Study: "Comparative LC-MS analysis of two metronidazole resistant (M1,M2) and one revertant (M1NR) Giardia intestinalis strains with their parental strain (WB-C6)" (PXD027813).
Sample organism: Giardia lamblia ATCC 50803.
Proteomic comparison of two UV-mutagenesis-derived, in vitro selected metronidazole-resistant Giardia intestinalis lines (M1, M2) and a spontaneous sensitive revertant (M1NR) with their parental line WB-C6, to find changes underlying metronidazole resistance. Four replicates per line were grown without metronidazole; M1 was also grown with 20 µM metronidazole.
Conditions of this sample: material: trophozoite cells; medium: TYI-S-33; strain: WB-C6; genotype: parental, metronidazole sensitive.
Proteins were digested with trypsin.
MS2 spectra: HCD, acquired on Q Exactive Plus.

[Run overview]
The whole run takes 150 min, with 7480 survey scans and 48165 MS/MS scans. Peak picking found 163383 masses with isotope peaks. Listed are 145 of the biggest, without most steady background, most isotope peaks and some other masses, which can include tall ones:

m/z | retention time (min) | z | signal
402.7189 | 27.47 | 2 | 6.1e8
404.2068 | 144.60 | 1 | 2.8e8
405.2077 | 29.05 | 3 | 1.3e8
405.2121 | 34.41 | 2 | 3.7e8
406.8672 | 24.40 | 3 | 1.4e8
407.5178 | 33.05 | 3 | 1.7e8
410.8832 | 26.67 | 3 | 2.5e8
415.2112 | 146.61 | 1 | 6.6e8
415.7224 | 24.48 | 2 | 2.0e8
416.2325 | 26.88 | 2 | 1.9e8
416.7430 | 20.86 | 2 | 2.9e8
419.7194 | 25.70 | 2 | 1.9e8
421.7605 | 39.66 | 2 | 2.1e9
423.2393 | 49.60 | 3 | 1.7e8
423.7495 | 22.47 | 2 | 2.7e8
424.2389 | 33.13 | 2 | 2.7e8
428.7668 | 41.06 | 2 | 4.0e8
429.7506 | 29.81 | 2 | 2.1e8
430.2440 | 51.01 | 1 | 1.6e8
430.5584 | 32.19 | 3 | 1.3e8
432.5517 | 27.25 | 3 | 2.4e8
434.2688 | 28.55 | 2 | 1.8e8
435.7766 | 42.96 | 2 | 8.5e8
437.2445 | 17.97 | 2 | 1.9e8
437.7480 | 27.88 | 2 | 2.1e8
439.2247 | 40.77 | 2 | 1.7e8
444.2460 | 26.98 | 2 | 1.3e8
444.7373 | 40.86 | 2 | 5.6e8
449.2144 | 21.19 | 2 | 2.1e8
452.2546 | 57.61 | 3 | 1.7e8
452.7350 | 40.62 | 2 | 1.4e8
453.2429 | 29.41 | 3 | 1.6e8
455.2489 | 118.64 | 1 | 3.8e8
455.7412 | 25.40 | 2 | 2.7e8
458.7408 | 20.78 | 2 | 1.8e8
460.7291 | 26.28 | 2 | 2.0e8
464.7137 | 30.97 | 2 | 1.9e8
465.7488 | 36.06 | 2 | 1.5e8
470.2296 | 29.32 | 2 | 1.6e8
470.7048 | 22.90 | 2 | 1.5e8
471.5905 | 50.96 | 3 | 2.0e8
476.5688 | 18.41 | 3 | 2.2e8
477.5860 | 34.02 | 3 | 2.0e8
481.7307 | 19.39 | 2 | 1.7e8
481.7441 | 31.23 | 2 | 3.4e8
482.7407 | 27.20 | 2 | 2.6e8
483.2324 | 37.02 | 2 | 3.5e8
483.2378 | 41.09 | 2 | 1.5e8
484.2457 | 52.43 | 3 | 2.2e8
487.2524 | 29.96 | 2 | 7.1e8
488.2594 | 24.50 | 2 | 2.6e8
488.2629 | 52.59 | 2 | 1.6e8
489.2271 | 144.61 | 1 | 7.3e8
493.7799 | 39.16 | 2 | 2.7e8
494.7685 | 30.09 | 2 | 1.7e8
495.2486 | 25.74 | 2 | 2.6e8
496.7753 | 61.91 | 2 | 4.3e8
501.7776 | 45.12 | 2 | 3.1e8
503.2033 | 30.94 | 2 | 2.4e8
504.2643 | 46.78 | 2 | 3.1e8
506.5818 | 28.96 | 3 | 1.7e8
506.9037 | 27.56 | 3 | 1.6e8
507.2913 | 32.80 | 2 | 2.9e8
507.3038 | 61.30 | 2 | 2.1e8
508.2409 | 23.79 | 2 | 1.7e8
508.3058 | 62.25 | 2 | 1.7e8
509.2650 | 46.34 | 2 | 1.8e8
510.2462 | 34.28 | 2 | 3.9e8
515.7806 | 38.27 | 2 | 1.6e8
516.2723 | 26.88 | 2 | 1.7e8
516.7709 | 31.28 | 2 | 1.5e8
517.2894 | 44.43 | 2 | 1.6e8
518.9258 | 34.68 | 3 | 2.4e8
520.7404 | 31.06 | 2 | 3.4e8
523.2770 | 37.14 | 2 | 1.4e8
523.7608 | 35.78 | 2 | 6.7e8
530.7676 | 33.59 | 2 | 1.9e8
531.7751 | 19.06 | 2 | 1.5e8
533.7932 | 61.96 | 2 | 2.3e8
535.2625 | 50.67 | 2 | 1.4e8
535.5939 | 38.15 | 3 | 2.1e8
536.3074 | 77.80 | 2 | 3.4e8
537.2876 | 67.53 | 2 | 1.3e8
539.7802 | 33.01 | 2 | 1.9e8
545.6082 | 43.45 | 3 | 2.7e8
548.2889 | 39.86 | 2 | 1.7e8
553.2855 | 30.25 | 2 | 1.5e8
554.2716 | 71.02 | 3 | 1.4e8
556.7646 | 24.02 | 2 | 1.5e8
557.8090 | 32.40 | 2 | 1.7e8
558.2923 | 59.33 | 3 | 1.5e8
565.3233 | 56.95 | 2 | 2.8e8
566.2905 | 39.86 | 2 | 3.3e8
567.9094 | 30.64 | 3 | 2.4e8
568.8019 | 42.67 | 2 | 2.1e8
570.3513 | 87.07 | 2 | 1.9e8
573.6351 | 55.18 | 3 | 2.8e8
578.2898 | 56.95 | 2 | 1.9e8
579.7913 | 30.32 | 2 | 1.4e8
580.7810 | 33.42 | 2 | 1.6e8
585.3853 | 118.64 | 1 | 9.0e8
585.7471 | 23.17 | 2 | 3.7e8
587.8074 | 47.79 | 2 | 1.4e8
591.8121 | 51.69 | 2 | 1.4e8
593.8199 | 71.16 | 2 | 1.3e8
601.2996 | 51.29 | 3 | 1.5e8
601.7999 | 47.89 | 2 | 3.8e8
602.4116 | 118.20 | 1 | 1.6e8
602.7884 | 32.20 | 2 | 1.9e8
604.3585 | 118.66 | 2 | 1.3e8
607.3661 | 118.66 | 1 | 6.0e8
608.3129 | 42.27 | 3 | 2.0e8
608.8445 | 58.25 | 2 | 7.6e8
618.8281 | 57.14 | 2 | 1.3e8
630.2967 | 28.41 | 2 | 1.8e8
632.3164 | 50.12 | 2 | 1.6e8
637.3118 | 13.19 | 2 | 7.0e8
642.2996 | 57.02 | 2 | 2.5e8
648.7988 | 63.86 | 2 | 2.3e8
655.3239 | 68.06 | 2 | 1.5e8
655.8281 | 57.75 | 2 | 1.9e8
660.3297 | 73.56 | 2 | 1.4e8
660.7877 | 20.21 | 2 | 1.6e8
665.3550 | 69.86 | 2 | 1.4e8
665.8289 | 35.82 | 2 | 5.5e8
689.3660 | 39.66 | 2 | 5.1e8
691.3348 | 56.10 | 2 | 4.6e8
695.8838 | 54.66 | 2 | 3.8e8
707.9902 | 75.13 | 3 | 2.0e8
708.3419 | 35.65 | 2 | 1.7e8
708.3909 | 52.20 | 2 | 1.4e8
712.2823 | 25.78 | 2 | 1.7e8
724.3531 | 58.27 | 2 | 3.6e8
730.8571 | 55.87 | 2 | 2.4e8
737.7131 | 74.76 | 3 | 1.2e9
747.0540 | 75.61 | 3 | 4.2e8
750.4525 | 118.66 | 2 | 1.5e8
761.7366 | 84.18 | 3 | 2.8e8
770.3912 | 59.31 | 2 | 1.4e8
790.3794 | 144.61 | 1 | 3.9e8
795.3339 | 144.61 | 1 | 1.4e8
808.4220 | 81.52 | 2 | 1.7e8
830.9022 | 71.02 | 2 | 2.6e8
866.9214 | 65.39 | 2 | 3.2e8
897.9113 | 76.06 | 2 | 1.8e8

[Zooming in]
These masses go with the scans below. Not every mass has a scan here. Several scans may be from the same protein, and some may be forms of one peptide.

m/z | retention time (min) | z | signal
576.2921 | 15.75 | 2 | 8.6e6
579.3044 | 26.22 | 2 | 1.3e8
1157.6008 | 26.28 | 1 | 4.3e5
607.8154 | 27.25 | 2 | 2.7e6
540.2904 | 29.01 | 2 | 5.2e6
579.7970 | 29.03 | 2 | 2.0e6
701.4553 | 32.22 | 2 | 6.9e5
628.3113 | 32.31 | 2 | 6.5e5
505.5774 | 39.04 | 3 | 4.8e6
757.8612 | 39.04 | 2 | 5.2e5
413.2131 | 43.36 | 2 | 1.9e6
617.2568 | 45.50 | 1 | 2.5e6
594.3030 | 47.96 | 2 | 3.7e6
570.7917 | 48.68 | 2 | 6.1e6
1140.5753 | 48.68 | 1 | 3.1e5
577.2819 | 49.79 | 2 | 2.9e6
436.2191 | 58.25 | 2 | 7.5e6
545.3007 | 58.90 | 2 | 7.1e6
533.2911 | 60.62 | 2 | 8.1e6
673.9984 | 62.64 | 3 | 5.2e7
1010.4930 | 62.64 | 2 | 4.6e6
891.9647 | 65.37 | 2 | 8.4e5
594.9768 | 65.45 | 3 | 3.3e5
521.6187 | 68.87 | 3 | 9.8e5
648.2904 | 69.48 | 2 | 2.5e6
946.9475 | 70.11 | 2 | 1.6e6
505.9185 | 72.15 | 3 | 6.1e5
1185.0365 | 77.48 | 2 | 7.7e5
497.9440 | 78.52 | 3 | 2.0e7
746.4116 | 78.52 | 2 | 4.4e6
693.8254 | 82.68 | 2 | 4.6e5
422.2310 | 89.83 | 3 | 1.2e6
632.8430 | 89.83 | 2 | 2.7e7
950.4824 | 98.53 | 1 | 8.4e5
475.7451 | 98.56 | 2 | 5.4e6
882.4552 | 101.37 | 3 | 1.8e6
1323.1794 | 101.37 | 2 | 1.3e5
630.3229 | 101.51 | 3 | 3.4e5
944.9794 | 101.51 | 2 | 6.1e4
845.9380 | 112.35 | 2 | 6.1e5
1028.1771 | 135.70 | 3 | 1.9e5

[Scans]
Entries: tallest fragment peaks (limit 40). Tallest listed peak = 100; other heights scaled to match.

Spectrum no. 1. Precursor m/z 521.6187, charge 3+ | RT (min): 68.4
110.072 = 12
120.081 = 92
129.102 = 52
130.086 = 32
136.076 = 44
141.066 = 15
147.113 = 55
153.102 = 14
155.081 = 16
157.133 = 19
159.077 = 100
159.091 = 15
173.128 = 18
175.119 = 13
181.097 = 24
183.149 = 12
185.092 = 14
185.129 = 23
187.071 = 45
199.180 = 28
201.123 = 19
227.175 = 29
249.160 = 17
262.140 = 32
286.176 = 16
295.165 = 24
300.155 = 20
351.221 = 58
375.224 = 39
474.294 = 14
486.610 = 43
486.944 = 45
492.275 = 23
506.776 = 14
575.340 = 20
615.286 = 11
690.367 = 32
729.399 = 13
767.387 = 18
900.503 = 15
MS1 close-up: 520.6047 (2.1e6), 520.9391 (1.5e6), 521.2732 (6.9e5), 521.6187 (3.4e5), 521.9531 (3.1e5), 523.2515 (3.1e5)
Best match: no confident match

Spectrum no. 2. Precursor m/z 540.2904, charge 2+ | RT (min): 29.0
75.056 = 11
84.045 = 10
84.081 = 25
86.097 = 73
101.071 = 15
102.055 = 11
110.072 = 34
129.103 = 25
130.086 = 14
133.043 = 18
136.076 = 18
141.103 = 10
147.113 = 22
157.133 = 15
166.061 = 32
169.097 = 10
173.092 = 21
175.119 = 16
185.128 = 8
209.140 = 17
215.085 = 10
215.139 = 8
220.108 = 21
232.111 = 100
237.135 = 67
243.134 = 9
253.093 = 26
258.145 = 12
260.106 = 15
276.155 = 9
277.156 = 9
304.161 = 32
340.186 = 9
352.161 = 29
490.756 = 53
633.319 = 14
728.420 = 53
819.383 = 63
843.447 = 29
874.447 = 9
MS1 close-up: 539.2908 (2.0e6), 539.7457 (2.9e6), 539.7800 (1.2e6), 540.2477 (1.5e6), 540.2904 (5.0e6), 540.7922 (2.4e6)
Best match: VHDPELLEK
ID confidence: firm, 99%
Next best: n/a
Protein: aspartate--tRNA ligase (GL50803_0010870, A0A644F3V1)
Peak assignments:
86.097: immonium L/I
237.135: b2
728.420: y6
490.756: y8²⁺
110.072: immonium H
352.161: b3
843.447: y7
253.093: internal HD
129.103: y1-H2O
84.081: immonium K-NH3
147.113: y1
209.140: a2
130.086: y1-NH3
258.145: y2-H2O
102.055: immonium E
84.045: immonium E-H2O
340.186: internal PEL
243.134: internal EL
276.155: y2
215.139: internal EL-CO

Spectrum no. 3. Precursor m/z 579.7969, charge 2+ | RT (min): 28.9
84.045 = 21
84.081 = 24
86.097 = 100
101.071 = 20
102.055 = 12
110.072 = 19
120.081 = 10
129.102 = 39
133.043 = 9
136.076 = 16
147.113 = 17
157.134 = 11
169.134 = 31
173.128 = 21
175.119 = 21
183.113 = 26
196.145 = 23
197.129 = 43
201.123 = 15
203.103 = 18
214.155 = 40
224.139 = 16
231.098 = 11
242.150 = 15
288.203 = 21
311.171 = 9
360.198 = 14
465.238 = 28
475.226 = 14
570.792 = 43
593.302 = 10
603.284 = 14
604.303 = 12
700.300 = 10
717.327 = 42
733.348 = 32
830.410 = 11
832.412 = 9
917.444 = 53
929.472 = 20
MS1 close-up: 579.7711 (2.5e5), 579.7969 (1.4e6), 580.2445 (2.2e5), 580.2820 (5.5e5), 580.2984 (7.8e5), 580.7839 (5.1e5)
Best match: QLSINQN[Deamidated]ANR
ID confidence: good, 95%
Next best: n/a
Protein: Cytosolic heat shock protein 70 (GL50803_0088765, A8BCR6)
Peak assignments:
86.097: immonium L/I
917.444: y8
570.792: prec-H2O²⁺
717.327: y6
214.155: a2
183.113: internal LS-H2O
175.119: y1
84.045: immonium Q-NH3
173.128: internal LS-CO
101.071: a1
224.139: b2-H2O
201.123: internal LS
242.150: b2
360.198: y3
475.226: y4
603.284: y5
830.410: y7
700.300: y6-NH3
311.171: b3-H2O

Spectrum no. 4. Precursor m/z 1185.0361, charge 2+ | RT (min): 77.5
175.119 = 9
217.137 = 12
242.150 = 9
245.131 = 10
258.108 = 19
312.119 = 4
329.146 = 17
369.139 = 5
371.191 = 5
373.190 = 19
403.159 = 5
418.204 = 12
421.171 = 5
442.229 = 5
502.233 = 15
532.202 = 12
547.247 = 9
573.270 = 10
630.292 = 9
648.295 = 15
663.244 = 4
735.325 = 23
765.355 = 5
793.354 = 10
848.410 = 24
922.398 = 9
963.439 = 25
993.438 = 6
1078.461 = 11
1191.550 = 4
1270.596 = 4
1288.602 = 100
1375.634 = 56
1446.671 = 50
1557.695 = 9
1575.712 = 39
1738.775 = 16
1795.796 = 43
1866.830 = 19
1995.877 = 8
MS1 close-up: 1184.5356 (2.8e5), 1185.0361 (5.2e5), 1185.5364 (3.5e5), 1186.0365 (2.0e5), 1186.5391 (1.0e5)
Best match: MLQEAGYEASPLDDLSTENER picked at isotope +1
ID confidence: firm, 99%
Next best: n/a
Protein: aspartate--tRNA ligase (GL50803_0010870, A0A644F3V1)
Peak assignments:
1288.602: y11
1375.634: y12
1446.671: y13
1795.796: y16
1575.712: y14
963.439: y8
848.410: y7
735.325: y6
258.108: internal QE
1866.830: y17
373.190: b3
329.146: internal QEA
1738.775: y15
648.295: y5
502.233: b4
217.137: a2
418.204: y3
1078.461: y9
573.270: b5
245.131: b2
793.354: b7
175.119: y1
630.292: b6
242.150: internal LQ
547.247: y4
922.398: b8
1557.695: y14-H2O
1995.877: y18
993.438: b9
421.171: internal EAGY
442.229: internal LQEA
765.355: a7
371.191: internal LQE
1270.596: y11-H2O
1191.550: y10

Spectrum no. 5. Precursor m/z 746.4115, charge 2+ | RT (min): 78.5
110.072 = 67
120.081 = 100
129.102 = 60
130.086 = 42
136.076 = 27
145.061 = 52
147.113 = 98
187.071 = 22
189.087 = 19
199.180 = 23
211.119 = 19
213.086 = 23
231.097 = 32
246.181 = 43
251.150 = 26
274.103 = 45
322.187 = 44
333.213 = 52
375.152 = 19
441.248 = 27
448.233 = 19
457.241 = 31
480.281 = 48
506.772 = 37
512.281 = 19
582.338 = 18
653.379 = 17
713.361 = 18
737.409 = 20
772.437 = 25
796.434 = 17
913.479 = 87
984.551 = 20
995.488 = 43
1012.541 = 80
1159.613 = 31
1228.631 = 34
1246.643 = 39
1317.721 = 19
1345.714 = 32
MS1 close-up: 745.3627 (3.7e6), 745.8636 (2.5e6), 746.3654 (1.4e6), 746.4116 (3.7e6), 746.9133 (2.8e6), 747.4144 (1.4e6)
Best match: ARNELESLVFSVK
ID confidence: firm, 99%
Next best: n/a
Protein: Cytosolic heat shock protein 70 (GL50803_0088765, A8BCR6)
Peak assignments:
120.081: immonium F
147.113: y1
913.479: b8
1012.541: b9
129.102: y1-H2O
333.213: y3
480.281: y4
246.181: y2
130.086: y1-NH3
1246.643: b11
506.772: b9²⁺
1228.631: b11-H2O
1345.714: b12
1159.613: b10
457.241: b8²⁺
737.409: prec-H2O²⁺
984.551: a9
1317.721: a12
211.119: b2-NH3
448.233: b8-H2O²⁺
713.361: b6

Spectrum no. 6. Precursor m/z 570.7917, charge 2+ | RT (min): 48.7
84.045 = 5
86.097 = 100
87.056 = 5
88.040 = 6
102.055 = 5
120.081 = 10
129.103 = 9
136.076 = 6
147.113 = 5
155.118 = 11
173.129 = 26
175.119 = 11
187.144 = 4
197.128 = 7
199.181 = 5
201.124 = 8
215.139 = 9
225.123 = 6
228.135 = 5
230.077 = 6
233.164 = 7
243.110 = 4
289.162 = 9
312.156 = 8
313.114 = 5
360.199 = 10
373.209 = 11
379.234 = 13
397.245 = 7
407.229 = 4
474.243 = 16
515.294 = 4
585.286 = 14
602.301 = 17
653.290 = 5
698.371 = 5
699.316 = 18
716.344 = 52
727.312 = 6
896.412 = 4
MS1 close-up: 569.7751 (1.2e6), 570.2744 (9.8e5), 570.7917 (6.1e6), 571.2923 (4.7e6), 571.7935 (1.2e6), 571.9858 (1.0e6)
Best match: [Gln->pyro-Glu]-QLSINQNANR
ID confidence: firm, 99%
Next best: n/a
Protein: Cytosolic heat shock protein 70 (GL50803_0088765, A8BCR6)
Peak assignments:
86.097: immonium L/I
716.344: y6
173.129: internal LS-CO
699.316: y6-NH3
602.301: y5
474.243: y4
175.119: y1
360.199: y3
289.162: y2
201.124: internal LS
312.156: b3
197.128: a2
225.123: b2
87.056: immonium N
84.045: a1
228.135: internal IN
407.229: b4-H2O
243.110: internal NQ

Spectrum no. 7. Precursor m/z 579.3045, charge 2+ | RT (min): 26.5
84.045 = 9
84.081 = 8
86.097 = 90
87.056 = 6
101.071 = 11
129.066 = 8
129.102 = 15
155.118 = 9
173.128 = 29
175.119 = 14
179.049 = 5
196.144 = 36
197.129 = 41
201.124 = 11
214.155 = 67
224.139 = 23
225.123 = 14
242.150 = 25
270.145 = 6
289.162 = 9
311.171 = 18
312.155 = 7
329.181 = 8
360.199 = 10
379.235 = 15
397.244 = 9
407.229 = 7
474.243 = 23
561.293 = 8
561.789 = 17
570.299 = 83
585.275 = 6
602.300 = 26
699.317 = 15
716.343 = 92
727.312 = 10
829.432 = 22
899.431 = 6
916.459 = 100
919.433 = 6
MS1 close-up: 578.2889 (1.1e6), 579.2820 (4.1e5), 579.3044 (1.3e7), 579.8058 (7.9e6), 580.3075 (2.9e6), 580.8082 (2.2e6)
Against scan 3, this peptide measures about 0.98 Da lighter. Recurring here: that scan's b2, y1 and y3. Moved by the same mass: scan 3's y4 to 474.243, y5 to 602.300, y6 to 716.343, y7 to 829.432, y8 to 916.459.
Best match: QLSINQNANR
ID confidence: firm, 99%
Next best: n/a
Protein: Cytosolic heat shock protein 70 (GL50803_0088765, A8BCR6)
Peak assignments:
916.459: y8
716.343: y6
86.097: immonium L/I
570.299: prec-H2O²⁺
214.155: a2
173.128: internal LS-CO
602.300: y5
242.150: b2
474.243: y4
224.139: b2-H2O
829.432: y7
311.171: b3-H2O
699.317: y6-NH3
225.123: b2-NH3
175.119: y1
201.124: internal LS
101.071: a1
360.199: y3
84.045: immonium Q-NH3
289.162: y2
329.181: b3
312.155: b3-NH3
585.275: y5-NH3
899.431: y8-NH3
87.056: immonium N

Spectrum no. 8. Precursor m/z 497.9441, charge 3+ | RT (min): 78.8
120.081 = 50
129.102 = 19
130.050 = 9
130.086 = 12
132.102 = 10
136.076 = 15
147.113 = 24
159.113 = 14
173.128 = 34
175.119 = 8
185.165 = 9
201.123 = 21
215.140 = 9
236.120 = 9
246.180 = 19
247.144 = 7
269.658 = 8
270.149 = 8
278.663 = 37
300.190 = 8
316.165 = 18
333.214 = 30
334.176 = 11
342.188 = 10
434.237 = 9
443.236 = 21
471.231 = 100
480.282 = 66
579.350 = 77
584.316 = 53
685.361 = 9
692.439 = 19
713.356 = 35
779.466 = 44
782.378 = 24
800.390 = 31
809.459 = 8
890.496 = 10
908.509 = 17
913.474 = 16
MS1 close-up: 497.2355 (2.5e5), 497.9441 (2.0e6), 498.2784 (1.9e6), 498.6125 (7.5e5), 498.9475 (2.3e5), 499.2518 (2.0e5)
Same neutral mass as scan 5, in a different charge state and at about the same time. Recurring here: that scan's b6, b8, y1, y2, y3 and y4.
Best match: ARNELESLVFSVK
ID confidence: firm, 99%
Next best: n/a
Protein: Cytosolic heat shock protein 70 (GL50803_0088765, A8BCR6)
Peak assignments:
471.231: b4
579.350: y5
480.282: y4
584.316: b5
120.081: immonium F
779.466: y7
713.356: b6
173.128: internal SL-CO
800.390: b7
333.214: y3
782.378: b7-H2O
147.113: y1
201.123: internal SL
443.236: a4
129.102: y1-H2O
692.439: y6
246.180: y2
316.165: internal VFS-H2O
908.509: y8
913.474: b8
130.086: y1-NH3
334.176: internal VFS
890.496: y8-H2O
342.188: b3
236.120: b4²⁺
685.361: a6
300.190: internal SLV
247.144: internal VF

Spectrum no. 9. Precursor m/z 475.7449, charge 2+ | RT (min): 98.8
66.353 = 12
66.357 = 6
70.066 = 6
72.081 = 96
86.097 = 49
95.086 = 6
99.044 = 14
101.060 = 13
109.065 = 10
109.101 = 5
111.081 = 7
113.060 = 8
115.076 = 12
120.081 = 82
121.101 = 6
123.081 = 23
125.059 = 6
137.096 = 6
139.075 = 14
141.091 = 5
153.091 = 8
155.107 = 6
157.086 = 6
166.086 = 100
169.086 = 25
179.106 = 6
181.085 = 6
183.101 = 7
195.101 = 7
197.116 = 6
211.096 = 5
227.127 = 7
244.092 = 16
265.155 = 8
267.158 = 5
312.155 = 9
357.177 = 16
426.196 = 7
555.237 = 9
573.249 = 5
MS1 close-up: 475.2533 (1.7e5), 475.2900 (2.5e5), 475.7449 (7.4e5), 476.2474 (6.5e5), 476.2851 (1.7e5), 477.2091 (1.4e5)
Best match: NELESLVF
ID confidence: firm, 98%
Next best: n/a
Protein: Cytosolic heat shock protein 70 (GL50803_0088765, A8BCR6)
Peak assignments:
166.086: y1
72.081: immonium V
120.081: immonium F
86.097: immonium L/I
357.177: b3
244.092: b2
555.237: b5-H2O
265.155: y2
573.249: b5

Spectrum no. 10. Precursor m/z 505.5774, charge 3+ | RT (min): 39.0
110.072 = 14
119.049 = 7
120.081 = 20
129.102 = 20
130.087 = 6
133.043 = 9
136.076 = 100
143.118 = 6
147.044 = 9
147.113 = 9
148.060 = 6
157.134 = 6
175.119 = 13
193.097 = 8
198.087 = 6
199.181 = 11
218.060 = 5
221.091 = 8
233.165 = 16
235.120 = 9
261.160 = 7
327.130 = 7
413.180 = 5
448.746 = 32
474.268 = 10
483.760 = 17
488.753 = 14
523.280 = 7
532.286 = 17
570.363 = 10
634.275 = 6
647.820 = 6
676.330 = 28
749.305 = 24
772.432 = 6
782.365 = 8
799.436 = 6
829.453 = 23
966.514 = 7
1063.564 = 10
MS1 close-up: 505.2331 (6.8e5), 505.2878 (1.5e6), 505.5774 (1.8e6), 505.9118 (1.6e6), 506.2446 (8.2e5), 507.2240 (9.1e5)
Best match: YGC[Carbamidomethyl]APHGGAGLGLER
ID confidence: firm, 99%
Next best: n/a
Protein: aspartate--tRNA ligase (GL50803_0010870, A0A644F3V1)
Peak assignments:
136.076: immonium Y
676.330: y14²⁺
829.453: y9
483.760: y10²⁺
532.286: y11²⁺
110.072: immonium H
175.119: y1
474.268: y4
1063.564: y11
133.043: immonium C(cam)
235.120: internal PH
221.091: b2
193.097: a2
523.280: y11-H2O²⁺
966.514: y10
647.820: y13²⁺
772.432: y8
218.060: internal GC[Carbamidomethyl]

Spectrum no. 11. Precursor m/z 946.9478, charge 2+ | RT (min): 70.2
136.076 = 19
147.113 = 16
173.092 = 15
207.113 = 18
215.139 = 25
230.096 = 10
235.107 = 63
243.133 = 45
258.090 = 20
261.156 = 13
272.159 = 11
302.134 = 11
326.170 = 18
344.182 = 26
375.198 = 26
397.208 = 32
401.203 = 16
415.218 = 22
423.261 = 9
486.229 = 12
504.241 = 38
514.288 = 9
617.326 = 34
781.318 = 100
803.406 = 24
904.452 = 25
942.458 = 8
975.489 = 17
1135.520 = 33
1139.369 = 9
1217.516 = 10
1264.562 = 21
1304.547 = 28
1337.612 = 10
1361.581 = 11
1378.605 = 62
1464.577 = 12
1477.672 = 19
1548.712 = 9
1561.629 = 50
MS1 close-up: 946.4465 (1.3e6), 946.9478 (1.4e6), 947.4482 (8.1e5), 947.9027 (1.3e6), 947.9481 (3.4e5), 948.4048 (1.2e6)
Best match: IETAVNEC[Carbamidomethyl]ATWLENNK picked at isotope +1
ID confidence: firm, 99%
Next best: n/a
Protein: Cytosolic heat shock protein 70 (GL50803_0088765, A8BCR6)
Peak assignments:
1378.605: y11
243.133: b2
504.241: y4
617.326: y5
1135.520: y9
397.208: b4-H2O
344.182: b3
375.198: y3
215.139: a2
904.452: y7
803.406: y6
415.218: b4
1264.562: y10
1477.672: y12
326.170: b3-H2O
975.489: y8
401.203: internal ETAV
147.113: y1
173.092: internal TA
261.156: y2
486.229: y4-H2O
1361.581: y11-NH3
302.134: internal ETA
272.159: internal TAV
514.288: b5
1548.712: y13

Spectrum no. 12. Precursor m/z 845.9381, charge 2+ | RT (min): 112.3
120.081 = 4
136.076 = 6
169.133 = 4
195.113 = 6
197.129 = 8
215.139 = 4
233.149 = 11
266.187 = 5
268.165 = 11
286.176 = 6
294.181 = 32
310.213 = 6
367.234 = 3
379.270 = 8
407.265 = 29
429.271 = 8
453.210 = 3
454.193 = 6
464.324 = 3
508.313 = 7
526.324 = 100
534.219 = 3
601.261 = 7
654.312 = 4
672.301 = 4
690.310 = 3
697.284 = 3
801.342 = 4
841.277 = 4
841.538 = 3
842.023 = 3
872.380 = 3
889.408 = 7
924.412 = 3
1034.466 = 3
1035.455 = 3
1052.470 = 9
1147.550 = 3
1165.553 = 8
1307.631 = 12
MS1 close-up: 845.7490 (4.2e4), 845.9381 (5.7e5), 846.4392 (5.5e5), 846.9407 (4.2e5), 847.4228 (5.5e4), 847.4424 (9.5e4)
Best match: QAGVDFAEAYIPPVLT
ID confidence: good, 90%
Next best: n/a
Protein: aspartate--tRNA ligase (GL50803_0010870, A0A644F3V1)
Peak assignments:
526.324: y5
294.181: internal PPV
407.265: internal IPPV
233.149: y2
1052.470: b10
1165.553: b11
429.271: y4
197.129: internal PV
889.408: b9
601.261: b6-NH3
508.313: y5-H2O
136.076: immonium Y
310.213: internal PVL
454.193: b5-NH3
195.113: internal PP
120.081: immonium F
215.139: y2-H2O
169.133: internal PV-CO
801.342: b8-NH3
672.301: b7-NH3
872.380: b9-NH3
1147.550: b11-H2O
1034.466: b10-H2O
453.210: b5-H2O

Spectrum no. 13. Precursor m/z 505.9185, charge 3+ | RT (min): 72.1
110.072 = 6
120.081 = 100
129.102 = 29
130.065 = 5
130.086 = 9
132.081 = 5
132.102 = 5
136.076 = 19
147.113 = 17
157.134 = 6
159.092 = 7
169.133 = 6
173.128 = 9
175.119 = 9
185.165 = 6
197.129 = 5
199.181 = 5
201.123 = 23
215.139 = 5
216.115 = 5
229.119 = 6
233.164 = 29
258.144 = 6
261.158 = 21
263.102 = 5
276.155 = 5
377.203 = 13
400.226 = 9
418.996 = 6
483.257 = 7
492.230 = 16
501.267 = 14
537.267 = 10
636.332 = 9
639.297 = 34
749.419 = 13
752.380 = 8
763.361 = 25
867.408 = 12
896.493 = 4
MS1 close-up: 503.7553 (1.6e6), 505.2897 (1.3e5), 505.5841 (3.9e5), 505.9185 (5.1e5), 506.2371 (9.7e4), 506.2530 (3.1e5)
Best match: KVGDTFDIFDTEK picked at isotope +1
ID confidence: firm, 99%
Next best: n/a
Protein: Calmodulin (GL50803_0013652, A8BZH8)
Peak assignments:
120.081: immonium F
639.297: y5
233.164: internal IF-CO
129.102: y1-H2O
763.361: b7
201.123: internal DI-CO
261.158: internal IF
147.113: y1
492.230: y4
501.267: b5
377.203: y3
867.408: y7
130.086: y1-NH3
752.380: y6
483.257: b5-H2O
258.144: y2-H2O
229.119: internal DI
263.102: internal FD
276.155: y2

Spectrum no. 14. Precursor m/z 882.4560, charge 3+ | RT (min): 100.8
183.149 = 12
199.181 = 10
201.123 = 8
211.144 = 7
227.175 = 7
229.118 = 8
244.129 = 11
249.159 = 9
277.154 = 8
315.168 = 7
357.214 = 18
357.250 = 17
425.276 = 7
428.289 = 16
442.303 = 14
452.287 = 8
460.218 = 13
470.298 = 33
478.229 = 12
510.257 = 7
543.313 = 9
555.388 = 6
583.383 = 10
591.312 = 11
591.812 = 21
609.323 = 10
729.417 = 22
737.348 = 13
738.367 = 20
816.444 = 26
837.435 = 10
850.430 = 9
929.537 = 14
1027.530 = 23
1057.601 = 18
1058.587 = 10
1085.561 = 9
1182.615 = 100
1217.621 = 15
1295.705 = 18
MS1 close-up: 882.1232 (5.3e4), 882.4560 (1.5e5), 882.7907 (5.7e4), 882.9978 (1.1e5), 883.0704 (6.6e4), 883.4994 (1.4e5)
Best match: YINSLPPESVVEVC[Carbamidomethyl]GALSSVDAPIK picked at isotope +1
ID confidence: good, 90%
Next best: n/a
Protein: aspartate--tRNA ligase (GL50803_0010870, A0A644F3V1)
Peak assignments:
1182.615: b11-NH3
816.444: y8
1027.530: y20²⁺
729.417: y7
1057.601: y11
357.250: y3
428.289: y4
1217.621: y12
929.537: y9
460.218: b4-H2O
478.229: b4
183.149: internal LP-CO
591.312: b5
609.323: y12²⁺
249.159: a2
543.313: y5
201.123: internal SL
229.118: internal VE
277.154: b2
510.257: internal PPESV
211.144: internal LP
315.168: internal INS

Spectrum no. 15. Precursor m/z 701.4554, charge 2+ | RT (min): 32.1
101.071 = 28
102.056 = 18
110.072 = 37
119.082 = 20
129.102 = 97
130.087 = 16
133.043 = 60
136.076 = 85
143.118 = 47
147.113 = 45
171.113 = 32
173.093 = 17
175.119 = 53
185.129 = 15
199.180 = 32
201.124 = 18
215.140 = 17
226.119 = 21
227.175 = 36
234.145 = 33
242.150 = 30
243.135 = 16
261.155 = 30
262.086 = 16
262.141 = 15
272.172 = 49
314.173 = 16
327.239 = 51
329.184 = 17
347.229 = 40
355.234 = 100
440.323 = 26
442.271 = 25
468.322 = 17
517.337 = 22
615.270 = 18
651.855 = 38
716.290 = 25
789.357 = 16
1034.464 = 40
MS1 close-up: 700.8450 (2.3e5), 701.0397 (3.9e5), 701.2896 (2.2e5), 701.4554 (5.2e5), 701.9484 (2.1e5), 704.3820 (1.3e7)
Best match: none found

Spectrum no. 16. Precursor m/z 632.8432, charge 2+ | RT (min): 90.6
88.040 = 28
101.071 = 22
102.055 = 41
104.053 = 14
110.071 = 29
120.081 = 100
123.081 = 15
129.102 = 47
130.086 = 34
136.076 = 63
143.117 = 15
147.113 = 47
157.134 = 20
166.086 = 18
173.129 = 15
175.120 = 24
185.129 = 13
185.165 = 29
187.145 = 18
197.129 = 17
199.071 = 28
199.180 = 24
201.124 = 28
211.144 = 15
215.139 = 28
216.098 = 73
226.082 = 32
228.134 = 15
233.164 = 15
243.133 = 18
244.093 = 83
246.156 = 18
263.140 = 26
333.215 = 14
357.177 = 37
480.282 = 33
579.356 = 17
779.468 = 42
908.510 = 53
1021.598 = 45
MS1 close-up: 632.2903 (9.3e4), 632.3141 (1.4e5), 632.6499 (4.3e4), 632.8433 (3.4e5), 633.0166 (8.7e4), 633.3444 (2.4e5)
Against scan 5, this peptide measures about 227.14 Da lighter. The peaks in common include scan 5's y1, y3 and y4.
Best match: NELESLVFSVK
ID confidence: firm, 99%
Next best: n/a
Protein: Cytosolic heat shock protein 70 (GL50803_0088765, A8BCR6)
Peak assignments:
120.081: immonium F
244.093: b2
216.098: a2
908.510: y8
129.102: y1-H2O
147.113: y1
1021.598: y9
779.468: y7
102.055: immonium E
357.177: b3
130.086: y1-NH3
480.282: y4
226.082: b2-H2O
215.139: internal EL-CO
201.124: internal SL
243.133: internal EL
579.356: y5
173.129: internal SL-CO
333.215: y3

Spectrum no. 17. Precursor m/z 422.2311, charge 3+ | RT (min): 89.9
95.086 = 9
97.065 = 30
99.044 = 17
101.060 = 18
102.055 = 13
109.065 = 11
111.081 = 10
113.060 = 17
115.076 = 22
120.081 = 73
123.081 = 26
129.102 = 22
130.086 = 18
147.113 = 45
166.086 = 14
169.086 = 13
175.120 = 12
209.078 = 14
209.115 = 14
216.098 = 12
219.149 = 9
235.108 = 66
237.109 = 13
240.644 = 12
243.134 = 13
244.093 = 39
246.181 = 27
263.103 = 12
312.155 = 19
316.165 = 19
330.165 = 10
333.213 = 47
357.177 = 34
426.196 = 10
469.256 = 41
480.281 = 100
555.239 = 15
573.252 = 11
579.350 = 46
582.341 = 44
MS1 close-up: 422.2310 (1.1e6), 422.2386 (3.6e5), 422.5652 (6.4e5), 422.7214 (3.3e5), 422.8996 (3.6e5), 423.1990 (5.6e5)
The same neutral mass as scan 16, in a different charge state. Shared peaks include scan 16's b2, b3, y1, y3, y4 and y5.
Best match: NELESLVFSVK
ID confidence: firm, 99%
Next best: n/a
Protein: Cytosolic heat shock protein 70 (GL50803_0088765, A8BCR6)
Peak assignments:
480.281: y4
120.081: immonium F
235.108: internal FS
333.213: y3
579.350: y5
147.113: y1
244.093: b2
357.177: b3
246.181: y2
129.102: y1-H2O
312.155: internal LES-H2O
130.086: y1-NH3
555.239: b5-H2O
243.134: internal EL
102.055: immonium E
240.644: y4²⁺
216.098: a2
573.252: b5
330.165: internal LES

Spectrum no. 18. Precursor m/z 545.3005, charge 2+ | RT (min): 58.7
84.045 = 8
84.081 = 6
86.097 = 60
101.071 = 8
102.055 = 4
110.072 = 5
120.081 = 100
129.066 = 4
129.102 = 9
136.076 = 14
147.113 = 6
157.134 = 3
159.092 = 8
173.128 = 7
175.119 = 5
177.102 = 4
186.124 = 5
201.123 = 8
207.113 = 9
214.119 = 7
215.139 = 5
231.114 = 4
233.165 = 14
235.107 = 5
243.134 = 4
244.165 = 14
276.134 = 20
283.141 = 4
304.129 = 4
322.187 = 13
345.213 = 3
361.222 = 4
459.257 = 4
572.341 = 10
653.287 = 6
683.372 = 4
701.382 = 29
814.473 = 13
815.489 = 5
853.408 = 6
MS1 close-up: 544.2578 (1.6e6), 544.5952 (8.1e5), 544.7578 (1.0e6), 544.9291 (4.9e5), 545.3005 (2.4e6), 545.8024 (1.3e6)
Best match: AGFIEINTPK
ID confidence: firm, 99%
Next best: n/a
Protein: aspartate--tRNA ligase (GL50803_0010870, A0A644F3V1)
Peak assignments:
120.081: immonium F
86.097: immonium L/I
701.382: y6
276.134: b3
244.165: y2
814.473: y7
572.341: y5
129.102: y1-H2O
84.045: immonium E-H2O
101.071: a2
147.113: y1
84.081: immonium K-NH3
215.139: internal IE-CO
102.055: immonium E
243.134: internal IE
129.066: b2
683.372: y6-H2O
459.257: y4
345.213: y3

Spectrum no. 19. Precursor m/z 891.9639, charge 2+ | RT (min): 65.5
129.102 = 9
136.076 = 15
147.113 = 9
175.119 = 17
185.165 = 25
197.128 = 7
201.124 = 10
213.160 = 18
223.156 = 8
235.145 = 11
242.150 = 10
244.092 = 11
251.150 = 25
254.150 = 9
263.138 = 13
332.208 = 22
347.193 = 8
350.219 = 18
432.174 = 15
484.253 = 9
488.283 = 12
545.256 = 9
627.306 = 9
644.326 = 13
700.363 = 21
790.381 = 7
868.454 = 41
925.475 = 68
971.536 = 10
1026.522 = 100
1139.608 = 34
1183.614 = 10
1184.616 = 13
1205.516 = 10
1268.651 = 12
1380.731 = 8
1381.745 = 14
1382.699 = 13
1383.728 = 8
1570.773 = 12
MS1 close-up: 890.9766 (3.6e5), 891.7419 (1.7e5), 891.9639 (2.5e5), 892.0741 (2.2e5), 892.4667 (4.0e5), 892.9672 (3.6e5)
Best match: VISTNEITGPAPDELAR
ID confidence: firm, 99%
Next best: n/a
Protein: Calmodulin (GL50803_0013652, A8BZH8)
Peak assignments:
1026.522: y10
925.475: y9
868.454: y8
1139.608: y11
185.165: a2
700.363: y6
213.160: b2
175.119: y1
432.174: internal STNE
1382.699: y13
644.326: b6
1570.773: y15
488.283: y4
1268.651: y12
244.092: internal NE
201.124: internal IS

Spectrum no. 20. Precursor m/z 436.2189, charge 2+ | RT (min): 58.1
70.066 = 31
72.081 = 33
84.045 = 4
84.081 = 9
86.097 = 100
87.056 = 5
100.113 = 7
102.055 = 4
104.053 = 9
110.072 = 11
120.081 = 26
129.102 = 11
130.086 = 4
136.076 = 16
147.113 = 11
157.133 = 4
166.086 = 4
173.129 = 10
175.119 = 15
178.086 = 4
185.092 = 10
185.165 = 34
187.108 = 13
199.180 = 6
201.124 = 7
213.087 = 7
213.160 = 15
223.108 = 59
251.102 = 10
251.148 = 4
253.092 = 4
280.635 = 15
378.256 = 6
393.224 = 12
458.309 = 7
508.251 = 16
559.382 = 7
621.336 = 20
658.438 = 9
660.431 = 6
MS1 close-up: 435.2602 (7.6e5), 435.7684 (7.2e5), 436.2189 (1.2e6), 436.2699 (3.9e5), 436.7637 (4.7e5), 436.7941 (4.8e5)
Best match: SYIDAFR
ID confidence: firm, 99%
Next best: n/a
Protein: aspartate--tRNA ligase (GL50803_0010870, A0A644F3V1)
Peak assignments:
86.097: immonium L/I
223.108: a2
120.081: immonium F
621.336: y5
136.076: immonium Y
508.251: y4
175.119: y1
393.224: y3
251.102: b2

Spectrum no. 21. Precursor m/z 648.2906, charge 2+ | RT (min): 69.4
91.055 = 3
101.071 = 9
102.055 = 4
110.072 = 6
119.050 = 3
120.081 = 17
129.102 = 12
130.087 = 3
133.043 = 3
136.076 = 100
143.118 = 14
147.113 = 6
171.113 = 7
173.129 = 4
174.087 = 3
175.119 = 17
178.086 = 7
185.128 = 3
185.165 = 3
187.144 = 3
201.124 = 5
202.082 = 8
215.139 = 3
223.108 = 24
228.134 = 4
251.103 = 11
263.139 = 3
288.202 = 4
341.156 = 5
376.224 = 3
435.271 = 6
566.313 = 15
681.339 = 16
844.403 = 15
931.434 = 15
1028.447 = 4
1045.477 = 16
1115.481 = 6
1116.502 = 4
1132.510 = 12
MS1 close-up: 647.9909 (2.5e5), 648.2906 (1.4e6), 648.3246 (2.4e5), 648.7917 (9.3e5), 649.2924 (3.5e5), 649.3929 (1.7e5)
Best match: YSNSYDMFIR
ID confidence: firm, 99%
Next best: n/a
Protein: aspartate--tRNA ligase (GL50803_0010870, A0A644F3V1)
Peak assignments:
136.076: immonium Y
223.108: a2
120.081: immonium F
175.119: y1
681.339: y5
1045.477: y8
566.313: y4
844.403: y6
931.434: y7
1132.510: y9
251.103: b2
202.082: internal SN
435.271: y3
1115.481: y9-NH3
288.202: y2
1028.447: y8-NH3
174.087: internal SN-CO

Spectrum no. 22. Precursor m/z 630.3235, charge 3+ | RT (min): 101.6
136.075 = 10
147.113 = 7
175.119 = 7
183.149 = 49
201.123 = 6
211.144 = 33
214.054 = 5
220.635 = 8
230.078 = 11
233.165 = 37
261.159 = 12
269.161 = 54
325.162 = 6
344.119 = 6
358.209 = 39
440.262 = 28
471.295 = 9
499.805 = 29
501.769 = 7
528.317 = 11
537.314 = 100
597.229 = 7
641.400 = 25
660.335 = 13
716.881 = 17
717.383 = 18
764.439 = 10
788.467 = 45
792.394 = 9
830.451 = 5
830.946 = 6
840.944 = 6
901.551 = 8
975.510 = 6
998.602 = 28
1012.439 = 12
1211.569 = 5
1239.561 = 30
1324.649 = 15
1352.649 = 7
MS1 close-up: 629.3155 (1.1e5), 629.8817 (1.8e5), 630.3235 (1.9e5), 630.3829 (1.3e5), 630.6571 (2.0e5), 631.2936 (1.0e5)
Best match: DNNLLGTFDLGGIPPAPR and a sodium ion in place of a proton (+21.982 Da), position not fixed by the fragments
ID confidence: good, 90%
Next best: n/a
Protein: Cytosolic heat shock protein 70 (GL50803_0088765, A8BCR6)
Peak assignments:
537.314: y5
269.161: y5²⁺
183.149: internal IP-CO
211.144: internal IP
1239.561: b12
440.262: y4
717.383: y14²⁺ iso1
716.881: y14²⁺
1324.649: a13
660.335: y13²⁺
1012.439: b9
230.078: b2
764.439: y8
220.635: y4²⁺
1352.649: b13
175.119: y1
830.946: y16²⁺ iso1
344.119: b3
830.451: y16²⁺
1211.569: a12

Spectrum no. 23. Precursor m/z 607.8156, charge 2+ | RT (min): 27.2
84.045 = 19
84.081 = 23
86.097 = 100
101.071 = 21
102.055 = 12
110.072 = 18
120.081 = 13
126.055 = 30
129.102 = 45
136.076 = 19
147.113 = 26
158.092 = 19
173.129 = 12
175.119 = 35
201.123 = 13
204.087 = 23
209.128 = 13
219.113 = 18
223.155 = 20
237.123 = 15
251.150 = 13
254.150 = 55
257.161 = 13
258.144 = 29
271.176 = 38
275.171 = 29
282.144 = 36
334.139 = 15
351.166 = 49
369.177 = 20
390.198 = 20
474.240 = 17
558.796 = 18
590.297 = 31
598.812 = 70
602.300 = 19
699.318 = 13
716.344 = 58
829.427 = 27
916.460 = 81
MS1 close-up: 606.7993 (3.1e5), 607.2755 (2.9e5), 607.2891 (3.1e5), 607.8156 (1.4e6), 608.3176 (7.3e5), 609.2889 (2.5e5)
Best match: [Carbamidomethyl]-QLSINQNANR
ID confidence: tentative, 40%
Next best: anything else [tentative, 60%]
Protein: Cytosolic heat shock protein 70 (GL50803_0088765, A8BCR6), if the peptide is right
Peak assignments:
86.097: immonium L/I
916.460: y8
598.812: prec-H2O²⁺
716.344: y6
271.176: a2
282.144: b2-NH3
175.119: y1
829.427: y7
101.071: immonium Q
369.177: b3-NH3
158.092: a1
602.300: y5
84.045: immonium Q-NH3
474.240: y4
201.123: internal LS
699.318: y6-NH3
173.129: internal LS-CO

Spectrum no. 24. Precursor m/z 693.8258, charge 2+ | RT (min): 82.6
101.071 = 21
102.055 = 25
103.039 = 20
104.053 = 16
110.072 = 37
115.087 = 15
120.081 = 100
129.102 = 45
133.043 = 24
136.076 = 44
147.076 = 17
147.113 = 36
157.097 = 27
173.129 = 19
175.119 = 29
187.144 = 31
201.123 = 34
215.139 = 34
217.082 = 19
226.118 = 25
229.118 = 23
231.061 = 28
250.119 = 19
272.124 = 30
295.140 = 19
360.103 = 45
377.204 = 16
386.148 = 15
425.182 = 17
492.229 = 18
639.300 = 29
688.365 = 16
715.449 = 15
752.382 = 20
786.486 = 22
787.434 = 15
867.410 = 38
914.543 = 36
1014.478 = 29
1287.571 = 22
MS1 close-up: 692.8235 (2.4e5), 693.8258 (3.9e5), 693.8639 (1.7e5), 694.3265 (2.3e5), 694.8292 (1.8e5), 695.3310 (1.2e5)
Best match: VGDTFDIFDTEK
ID confidence: firm, 99%
Next best: n/a
Protein: Calmodulin (GL50803_0013652, A8BZH8)
Peak assignments:
120.081: immonium F
129.102: a2
867.410: y7
147.113: y1
272.124: b3
1014.478: y8
639.300: y5
157.097: b2
102.055: immonium E
1287.571: y11
752.382: y6
492.229: y4
377.204: y3

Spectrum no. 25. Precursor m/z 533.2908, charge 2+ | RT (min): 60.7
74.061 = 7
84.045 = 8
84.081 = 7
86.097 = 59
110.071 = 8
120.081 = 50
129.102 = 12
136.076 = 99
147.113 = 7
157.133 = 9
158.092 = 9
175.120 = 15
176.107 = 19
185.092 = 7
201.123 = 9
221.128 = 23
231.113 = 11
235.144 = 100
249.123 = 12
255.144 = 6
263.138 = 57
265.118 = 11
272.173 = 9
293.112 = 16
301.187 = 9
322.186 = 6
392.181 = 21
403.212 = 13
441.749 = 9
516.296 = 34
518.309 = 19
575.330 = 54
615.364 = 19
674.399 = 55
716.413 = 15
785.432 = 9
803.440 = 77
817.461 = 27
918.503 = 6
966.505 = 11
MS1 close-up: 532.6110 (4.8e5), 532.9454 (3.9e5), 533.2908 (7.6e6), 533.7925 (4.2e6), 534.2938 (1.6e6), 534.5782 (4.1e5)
Best match: VYEVGPVFR
ID confidence: firm, 99%
Next best: n/a
Protein: aspartate--tRNA ligase (GL50803_0010870, A0A644F3V1)
Peak assignments:
235.144: a2
136.076: immonium Y
803.440: y7
263.138: b2
674.399: y6
575.330: y5
120.081: immonium F
392.181: b3
518.309: y4
293.112: internal YE
175.120: y1
966.505: y8
265.118: internal YE-CO
158.092: y1-NH3
785.432: y7-H2O
84.045: immonium E-H2O
322.186: y2

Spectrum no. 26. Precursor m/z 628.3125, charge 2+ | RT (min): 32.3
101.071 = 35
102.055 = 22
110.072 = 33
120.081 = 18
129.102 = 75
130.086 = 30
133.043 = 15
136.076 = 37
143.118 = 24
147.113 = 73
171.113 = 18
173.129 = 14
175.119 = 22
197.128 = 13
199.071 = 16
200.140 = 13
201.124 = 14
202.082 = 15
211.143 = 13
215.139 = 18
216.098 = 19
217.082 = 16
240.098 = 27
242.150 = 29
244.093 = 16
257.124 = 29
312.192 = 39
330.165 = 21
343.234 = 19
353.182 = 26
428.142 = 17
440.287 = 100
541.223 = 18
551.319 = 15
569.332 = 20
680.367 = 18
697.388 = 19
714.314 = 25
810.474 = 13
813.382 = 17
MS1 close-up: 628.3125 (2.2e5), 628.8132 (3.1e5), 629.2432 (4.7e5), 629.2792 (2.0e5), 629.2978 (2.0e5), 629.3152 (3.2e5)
Best match: EDSNLQEPPVK
ID confidence: firm, 98%
Next best: n/a
Protein: Kinase, CMGC CMGC-GL1 (GL50803_0017139, A8B4B8)
Peak assignments:
440.287: y4
129.102: y1-H2O
147.113: y1
101.071: immonium Q
130.086: y1-NH3
102.055: a1
569.332: y5
697.388: y6
343.234: y3
541.223: b5-H2O
680.367: y6-NH3
428.142: b4-H2O
217.082: a2
551.319: y5-H2O
810.474: y7

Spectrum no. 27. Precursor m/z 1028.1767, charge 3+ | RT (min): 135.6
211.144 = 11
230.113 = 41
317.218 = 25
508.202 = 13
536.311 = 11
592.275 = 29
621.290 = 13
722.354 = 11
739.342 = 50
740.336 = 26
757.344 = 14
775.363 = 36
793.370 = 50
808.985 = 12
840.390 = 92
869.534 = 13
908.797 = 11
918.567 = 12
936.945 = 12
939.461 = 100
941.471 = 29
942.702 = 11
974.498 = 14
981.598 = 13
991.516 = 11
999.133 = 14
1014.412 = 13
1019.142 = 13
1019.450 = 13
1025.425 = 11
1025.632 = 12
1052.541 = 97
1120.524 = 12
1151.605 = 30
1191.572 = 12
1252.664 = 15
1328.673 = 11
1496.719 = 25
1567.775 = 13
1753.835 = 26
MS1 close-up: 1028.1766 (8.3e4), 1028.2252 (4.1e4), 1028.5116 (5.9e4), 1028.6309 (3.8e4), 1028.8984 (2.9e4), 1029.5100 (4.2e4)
Best match: TQYDLTAPEPLVWADETVIVTFC[Carbamidomethyl]DGIK picked at isotope +1
ID confidence: firm, 99%
Next best: n/a
Protein: aspartate--tRNA ligase (GL50803_0010870, A0A644F3V1)
Peak assignments:
939.461: y8
1052.541: y9
840.390: y7
793.370: b7
739.342: y6
230.113: b2
775.363: b7-H2O
1151.605: y10
592.275: y5
1753.835: y15
1496.719: y13
317.218: y3
1252.664: y11
974.498: y17-H2O²⁺
508.202: b4
1567.775: y14
621.290: b5
211.144: internal PL
1328.673: b12

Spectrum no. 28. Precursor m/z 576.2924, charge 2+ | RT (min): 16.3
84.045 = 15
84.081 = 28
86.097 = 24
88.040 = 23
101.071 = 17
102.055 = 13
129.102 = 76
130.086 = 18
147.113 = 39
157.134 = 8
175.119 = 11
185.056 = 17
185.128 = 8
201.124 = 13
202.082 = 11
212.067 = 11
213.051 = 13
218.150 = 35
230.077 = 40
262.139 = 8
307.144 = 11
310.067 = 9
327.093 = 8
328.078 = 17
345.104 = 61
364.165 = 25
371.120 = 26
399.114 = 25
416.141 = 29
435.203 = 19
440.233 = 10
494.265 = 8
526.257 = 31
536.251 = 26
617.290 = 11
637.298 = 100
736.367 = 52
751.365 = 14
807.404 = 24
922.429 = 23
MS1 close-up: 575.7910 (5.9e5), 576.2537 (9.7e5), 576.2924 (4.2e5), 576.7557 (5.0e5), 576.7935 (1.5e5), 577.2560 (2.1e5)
Best match: VGDKEQFEAK picked at isotope +1
ID confidence: firm, 99%
Next best: n/a
Protein: Cytosolic heat shock protein 70 (GL50803_0088765, A8BCR6)
Peak assignments:
129.102: a2
147.113: y1
218.150: y2
526.257: y9²⁺
84.081: immonium K-NH3
88.040: immonium D
130.086: y1-NH3
101.071: immonium Q
84.045: immonium E-H2O
751.365: y6
102.055: immonium E
201.124: y2-NH3
440.233: y7²⁺
494.265: y4

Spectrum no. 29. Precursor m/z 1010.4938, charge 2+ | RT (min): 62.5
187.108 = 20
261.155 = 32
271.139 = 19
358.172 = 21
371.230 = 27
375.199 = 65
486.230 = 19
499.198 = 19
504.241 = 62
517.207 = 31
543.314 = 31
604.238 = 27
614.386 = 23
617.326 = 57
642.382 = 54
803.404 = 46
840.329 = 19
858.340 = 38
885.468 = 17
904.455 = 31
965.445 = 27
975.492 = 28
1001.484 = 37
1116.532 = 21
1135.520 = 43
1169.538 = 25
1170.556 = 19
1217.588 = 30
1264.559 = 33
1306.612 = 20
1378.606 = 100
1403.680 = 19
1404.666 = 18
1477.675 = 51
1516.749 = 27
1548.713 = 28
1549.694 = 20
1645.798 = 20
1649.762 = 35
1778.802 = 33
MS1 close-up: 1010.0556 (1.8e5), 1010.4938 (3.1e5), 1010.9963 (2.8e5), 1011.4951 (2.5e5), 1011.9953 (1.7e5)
Best match: KIETAVNEC[Carbamidomethyl]ATWLENNK
ID confidence: firm, 99%
Next best: n/a
Protein: Cytosolic heat shock protein 70 (GL50803_0088765, A8BCR6)
Peak assignments:
1378.606: y11
375.199: y3
504.241: y4
617.326: y5
642.382: b6
1477.675: y12
803.404: y6
1135.520: y9
1001.484: prec-H2O²⁺
1649.762: y14
1778.802: y15
1264.559: y10
261.155: y2
543.314: b5
904.455: y7
1217.588: b11
1548.713: y13
975.492: y8
1516.749: b13
371.230: b3
614.386: a6
358.172: y3-NH3
1116.532: b10
1645.798: b14
486.230: y4-H2O
885.468: b8

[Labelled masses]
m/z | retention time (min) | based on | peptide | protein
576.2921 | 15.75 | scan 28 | VGDKEQFEAK picked at isotope +1 | Cytosolic heat shock protein 70 (A8BCR6)
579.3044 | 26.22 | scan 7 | QLSINQNANR | Cytosolic heat shock protein 70 (A8BCR6)
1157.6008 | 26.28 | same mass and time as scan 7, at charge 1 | QLSINQNANR | Cytosolic heat shock protein 70 (A8BCR6)
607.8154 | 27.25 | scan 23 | [Carbamidomethyl]-QLSINQNANR (only a guess) | Cytosolic heat shock protein 70 (A8BCR6), if the peptide is right
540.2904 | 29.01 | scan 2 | VHDPELLEK | aspartate--tRNA ligase (A0A644F3V1)
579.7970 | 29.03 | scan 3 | QLSINQN[Deamidated]ANR | Cytosolic heat shock protein 70 (A8BCR6)
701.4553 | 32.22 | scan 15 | unknown | -
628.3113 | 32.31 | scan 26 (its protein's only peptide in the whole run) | EDSNLQEPPVK | Kinase, CMGC CMGC-GL1 (A8B4B8) (rests on one peptide)
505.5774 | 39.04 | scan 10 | YGC[Carbamidomethyl]APHGGAGLGLER | aspartate--tRNA ligase (A0A644F3V1)
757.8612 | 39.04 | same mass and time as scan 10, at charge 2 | YGC[Carbamidomethyl]APHGGAGLGLER | aspartate--tRNA ligase (A0A644F3V1)
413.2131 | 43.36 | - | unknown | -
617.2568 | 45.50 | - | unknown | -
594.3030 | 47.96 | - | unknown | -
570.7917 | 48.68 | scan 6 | [Gln->pyro-Glu]-QLSINQNANR | Cytosolic heat shock protein 70 (A8BCR6)
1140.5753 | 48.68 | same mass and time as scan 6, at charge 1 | [Gln->pyro-Glu]-QLSINQNANR | Cytosolic heat shock protein 70 (A8BCR6)
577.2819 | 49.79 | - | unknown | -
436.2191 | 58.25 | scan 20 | SYIDAFR | aspartate--tRNA ligase (A0A644F3V1)
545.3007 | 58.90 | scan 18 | AGFIEINTPK | aspartate--tRNA ligase (A0A644F3V1)
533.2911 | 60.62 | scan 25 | VYEVGPVFR | aspartate--tRNA ligase (A0A644F3V1)
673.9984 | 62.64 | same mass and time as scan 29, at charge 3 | KIETAVNEC[Carbamidomethyl]ATWLENNK | Cytosolic heat shock protein 70 (A8BCR6)
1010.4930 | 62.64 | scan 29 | KIETAVNEC[Carbamidomethyl]ATWLENNK | Cytosolic heat shock protein 70 (A8BCR6)
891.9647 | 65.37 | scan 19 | VISTNEITGPAPDELAR | Calmodulin (A8BZH8)
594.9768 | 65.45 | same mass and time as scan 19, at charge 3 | VISTNEITGPAPDELAR | Calmodulin (A8BZH8)
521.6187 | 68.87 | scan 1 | unknown | -
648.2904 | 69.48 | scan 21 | YSNSYDMFIR | aspartate--tRNA ligase (A0A644F3V1)
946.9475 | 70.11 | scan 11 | IETAVNEC[Carbamidomethyl]ATWLENNK picked at isotope +1 | Cytosolic heat shock protein 70 (A8BCR6)
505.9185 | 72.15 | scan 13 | KVGDTFDIFDTEK picked at isotope +1 | Calmodulin (A8BZH8)
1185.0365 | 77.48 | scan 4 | MLQEAGYEASPLDDLSTENER picked at isotope +1 | aspartate--tRNA ligase (A0A644F3V1)
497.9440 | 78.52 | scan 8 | ARNELESLVFSVK | Cytosolic heat shock protein 70 (A8BCR6)
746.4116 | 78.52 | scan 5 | ARNELESLVFSVK | Cytosolic heat shock protein 70 (A8BCR6)
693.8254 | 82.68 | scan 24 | VGDTFDIFDTEK | Calmodulin (A8BZH8)
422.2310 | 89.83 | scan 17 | NELESLVFSVK | Cytosolic heat shock protein 70 (A8BCR6)
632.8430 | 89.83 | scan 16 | NELESLVFSVK | Cytosolic heat shock protein 70 (A8BCR6)
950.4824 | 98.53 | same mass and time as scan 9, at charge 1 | NELESLVF | Cytosolic heat shock protein 70 (A8BCR6)
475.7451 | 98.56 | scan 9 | NELESLVF | Cytosolic heat shock protein 70 (A8BCR6)
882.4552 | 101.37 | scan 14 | YINSLPPESVVEVC[Carbamidomethyl]GALSSVDAPIK picked at isotope +1 | aspartate--tRNA ligase (A0A644F3V1)
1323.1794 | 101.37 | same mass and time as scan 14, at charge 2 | YINSLPPESVVEVC[Carbamidomethyl]GALSSVDAPIK picked at isotope +1 | aspartate--tRNA ligase (A0A644F3V1)
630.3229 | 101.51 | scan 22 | DNNLLGTFDLGGIPPAPR with a sodium ion in place of a proton (+21.982 Da) (unlocalised) | Cytosolic heat shock protein 70 (A8BCR6)
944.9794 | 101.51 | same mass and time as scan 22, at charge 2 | DNNLLGTFDLGGIPPAPR with a sodium ion in place of a proton (+21.982 Da) (unlocalised) | Cytosolic heat shock protein 70 (A8BCR6)
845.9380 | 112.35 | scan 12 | QAGVDFAEAYIPPVLT | aspartate--tRNA ligase (A0A644F3V1)
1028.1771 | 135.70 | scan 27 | TQYDLTAPEPLVWADETVIVTFC[Carbamidomethyl]DGIK picked at isotope +1 | aspartate--tRNA ligase (A0A644F3V1)

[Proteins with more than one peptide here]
- Scans 2, 4, 10, 12, 14, 18, 20, 21, 25 and 27: 10 peptides of aspartate--tRNA ligase (GL50803_0010870, A0A644F3V1). These scans cover residues 37-52, 147-171, 260-269, 312-320, 377-424, 462-471, 482-490 and 504-525 of its 551 residues.
- Scans 3, 5, 6, 7, 8, 9, 11, 16, 17, 22, 28 and 29: 8 peptides of Cytosolic heat shock protein 70 (GL50803_0088765, A8BCR6). These scans cover residues 460-477, 509-518, 547-559 and 576-602 of its 664 residues. Scan 23 may belong here too.
- Scans 13, 19 and 24: 3 peptides of Calmodulin (GL50803_0013652, A8BZH8). These scans cover residues 13-25 and 78-94 of its 161 residues.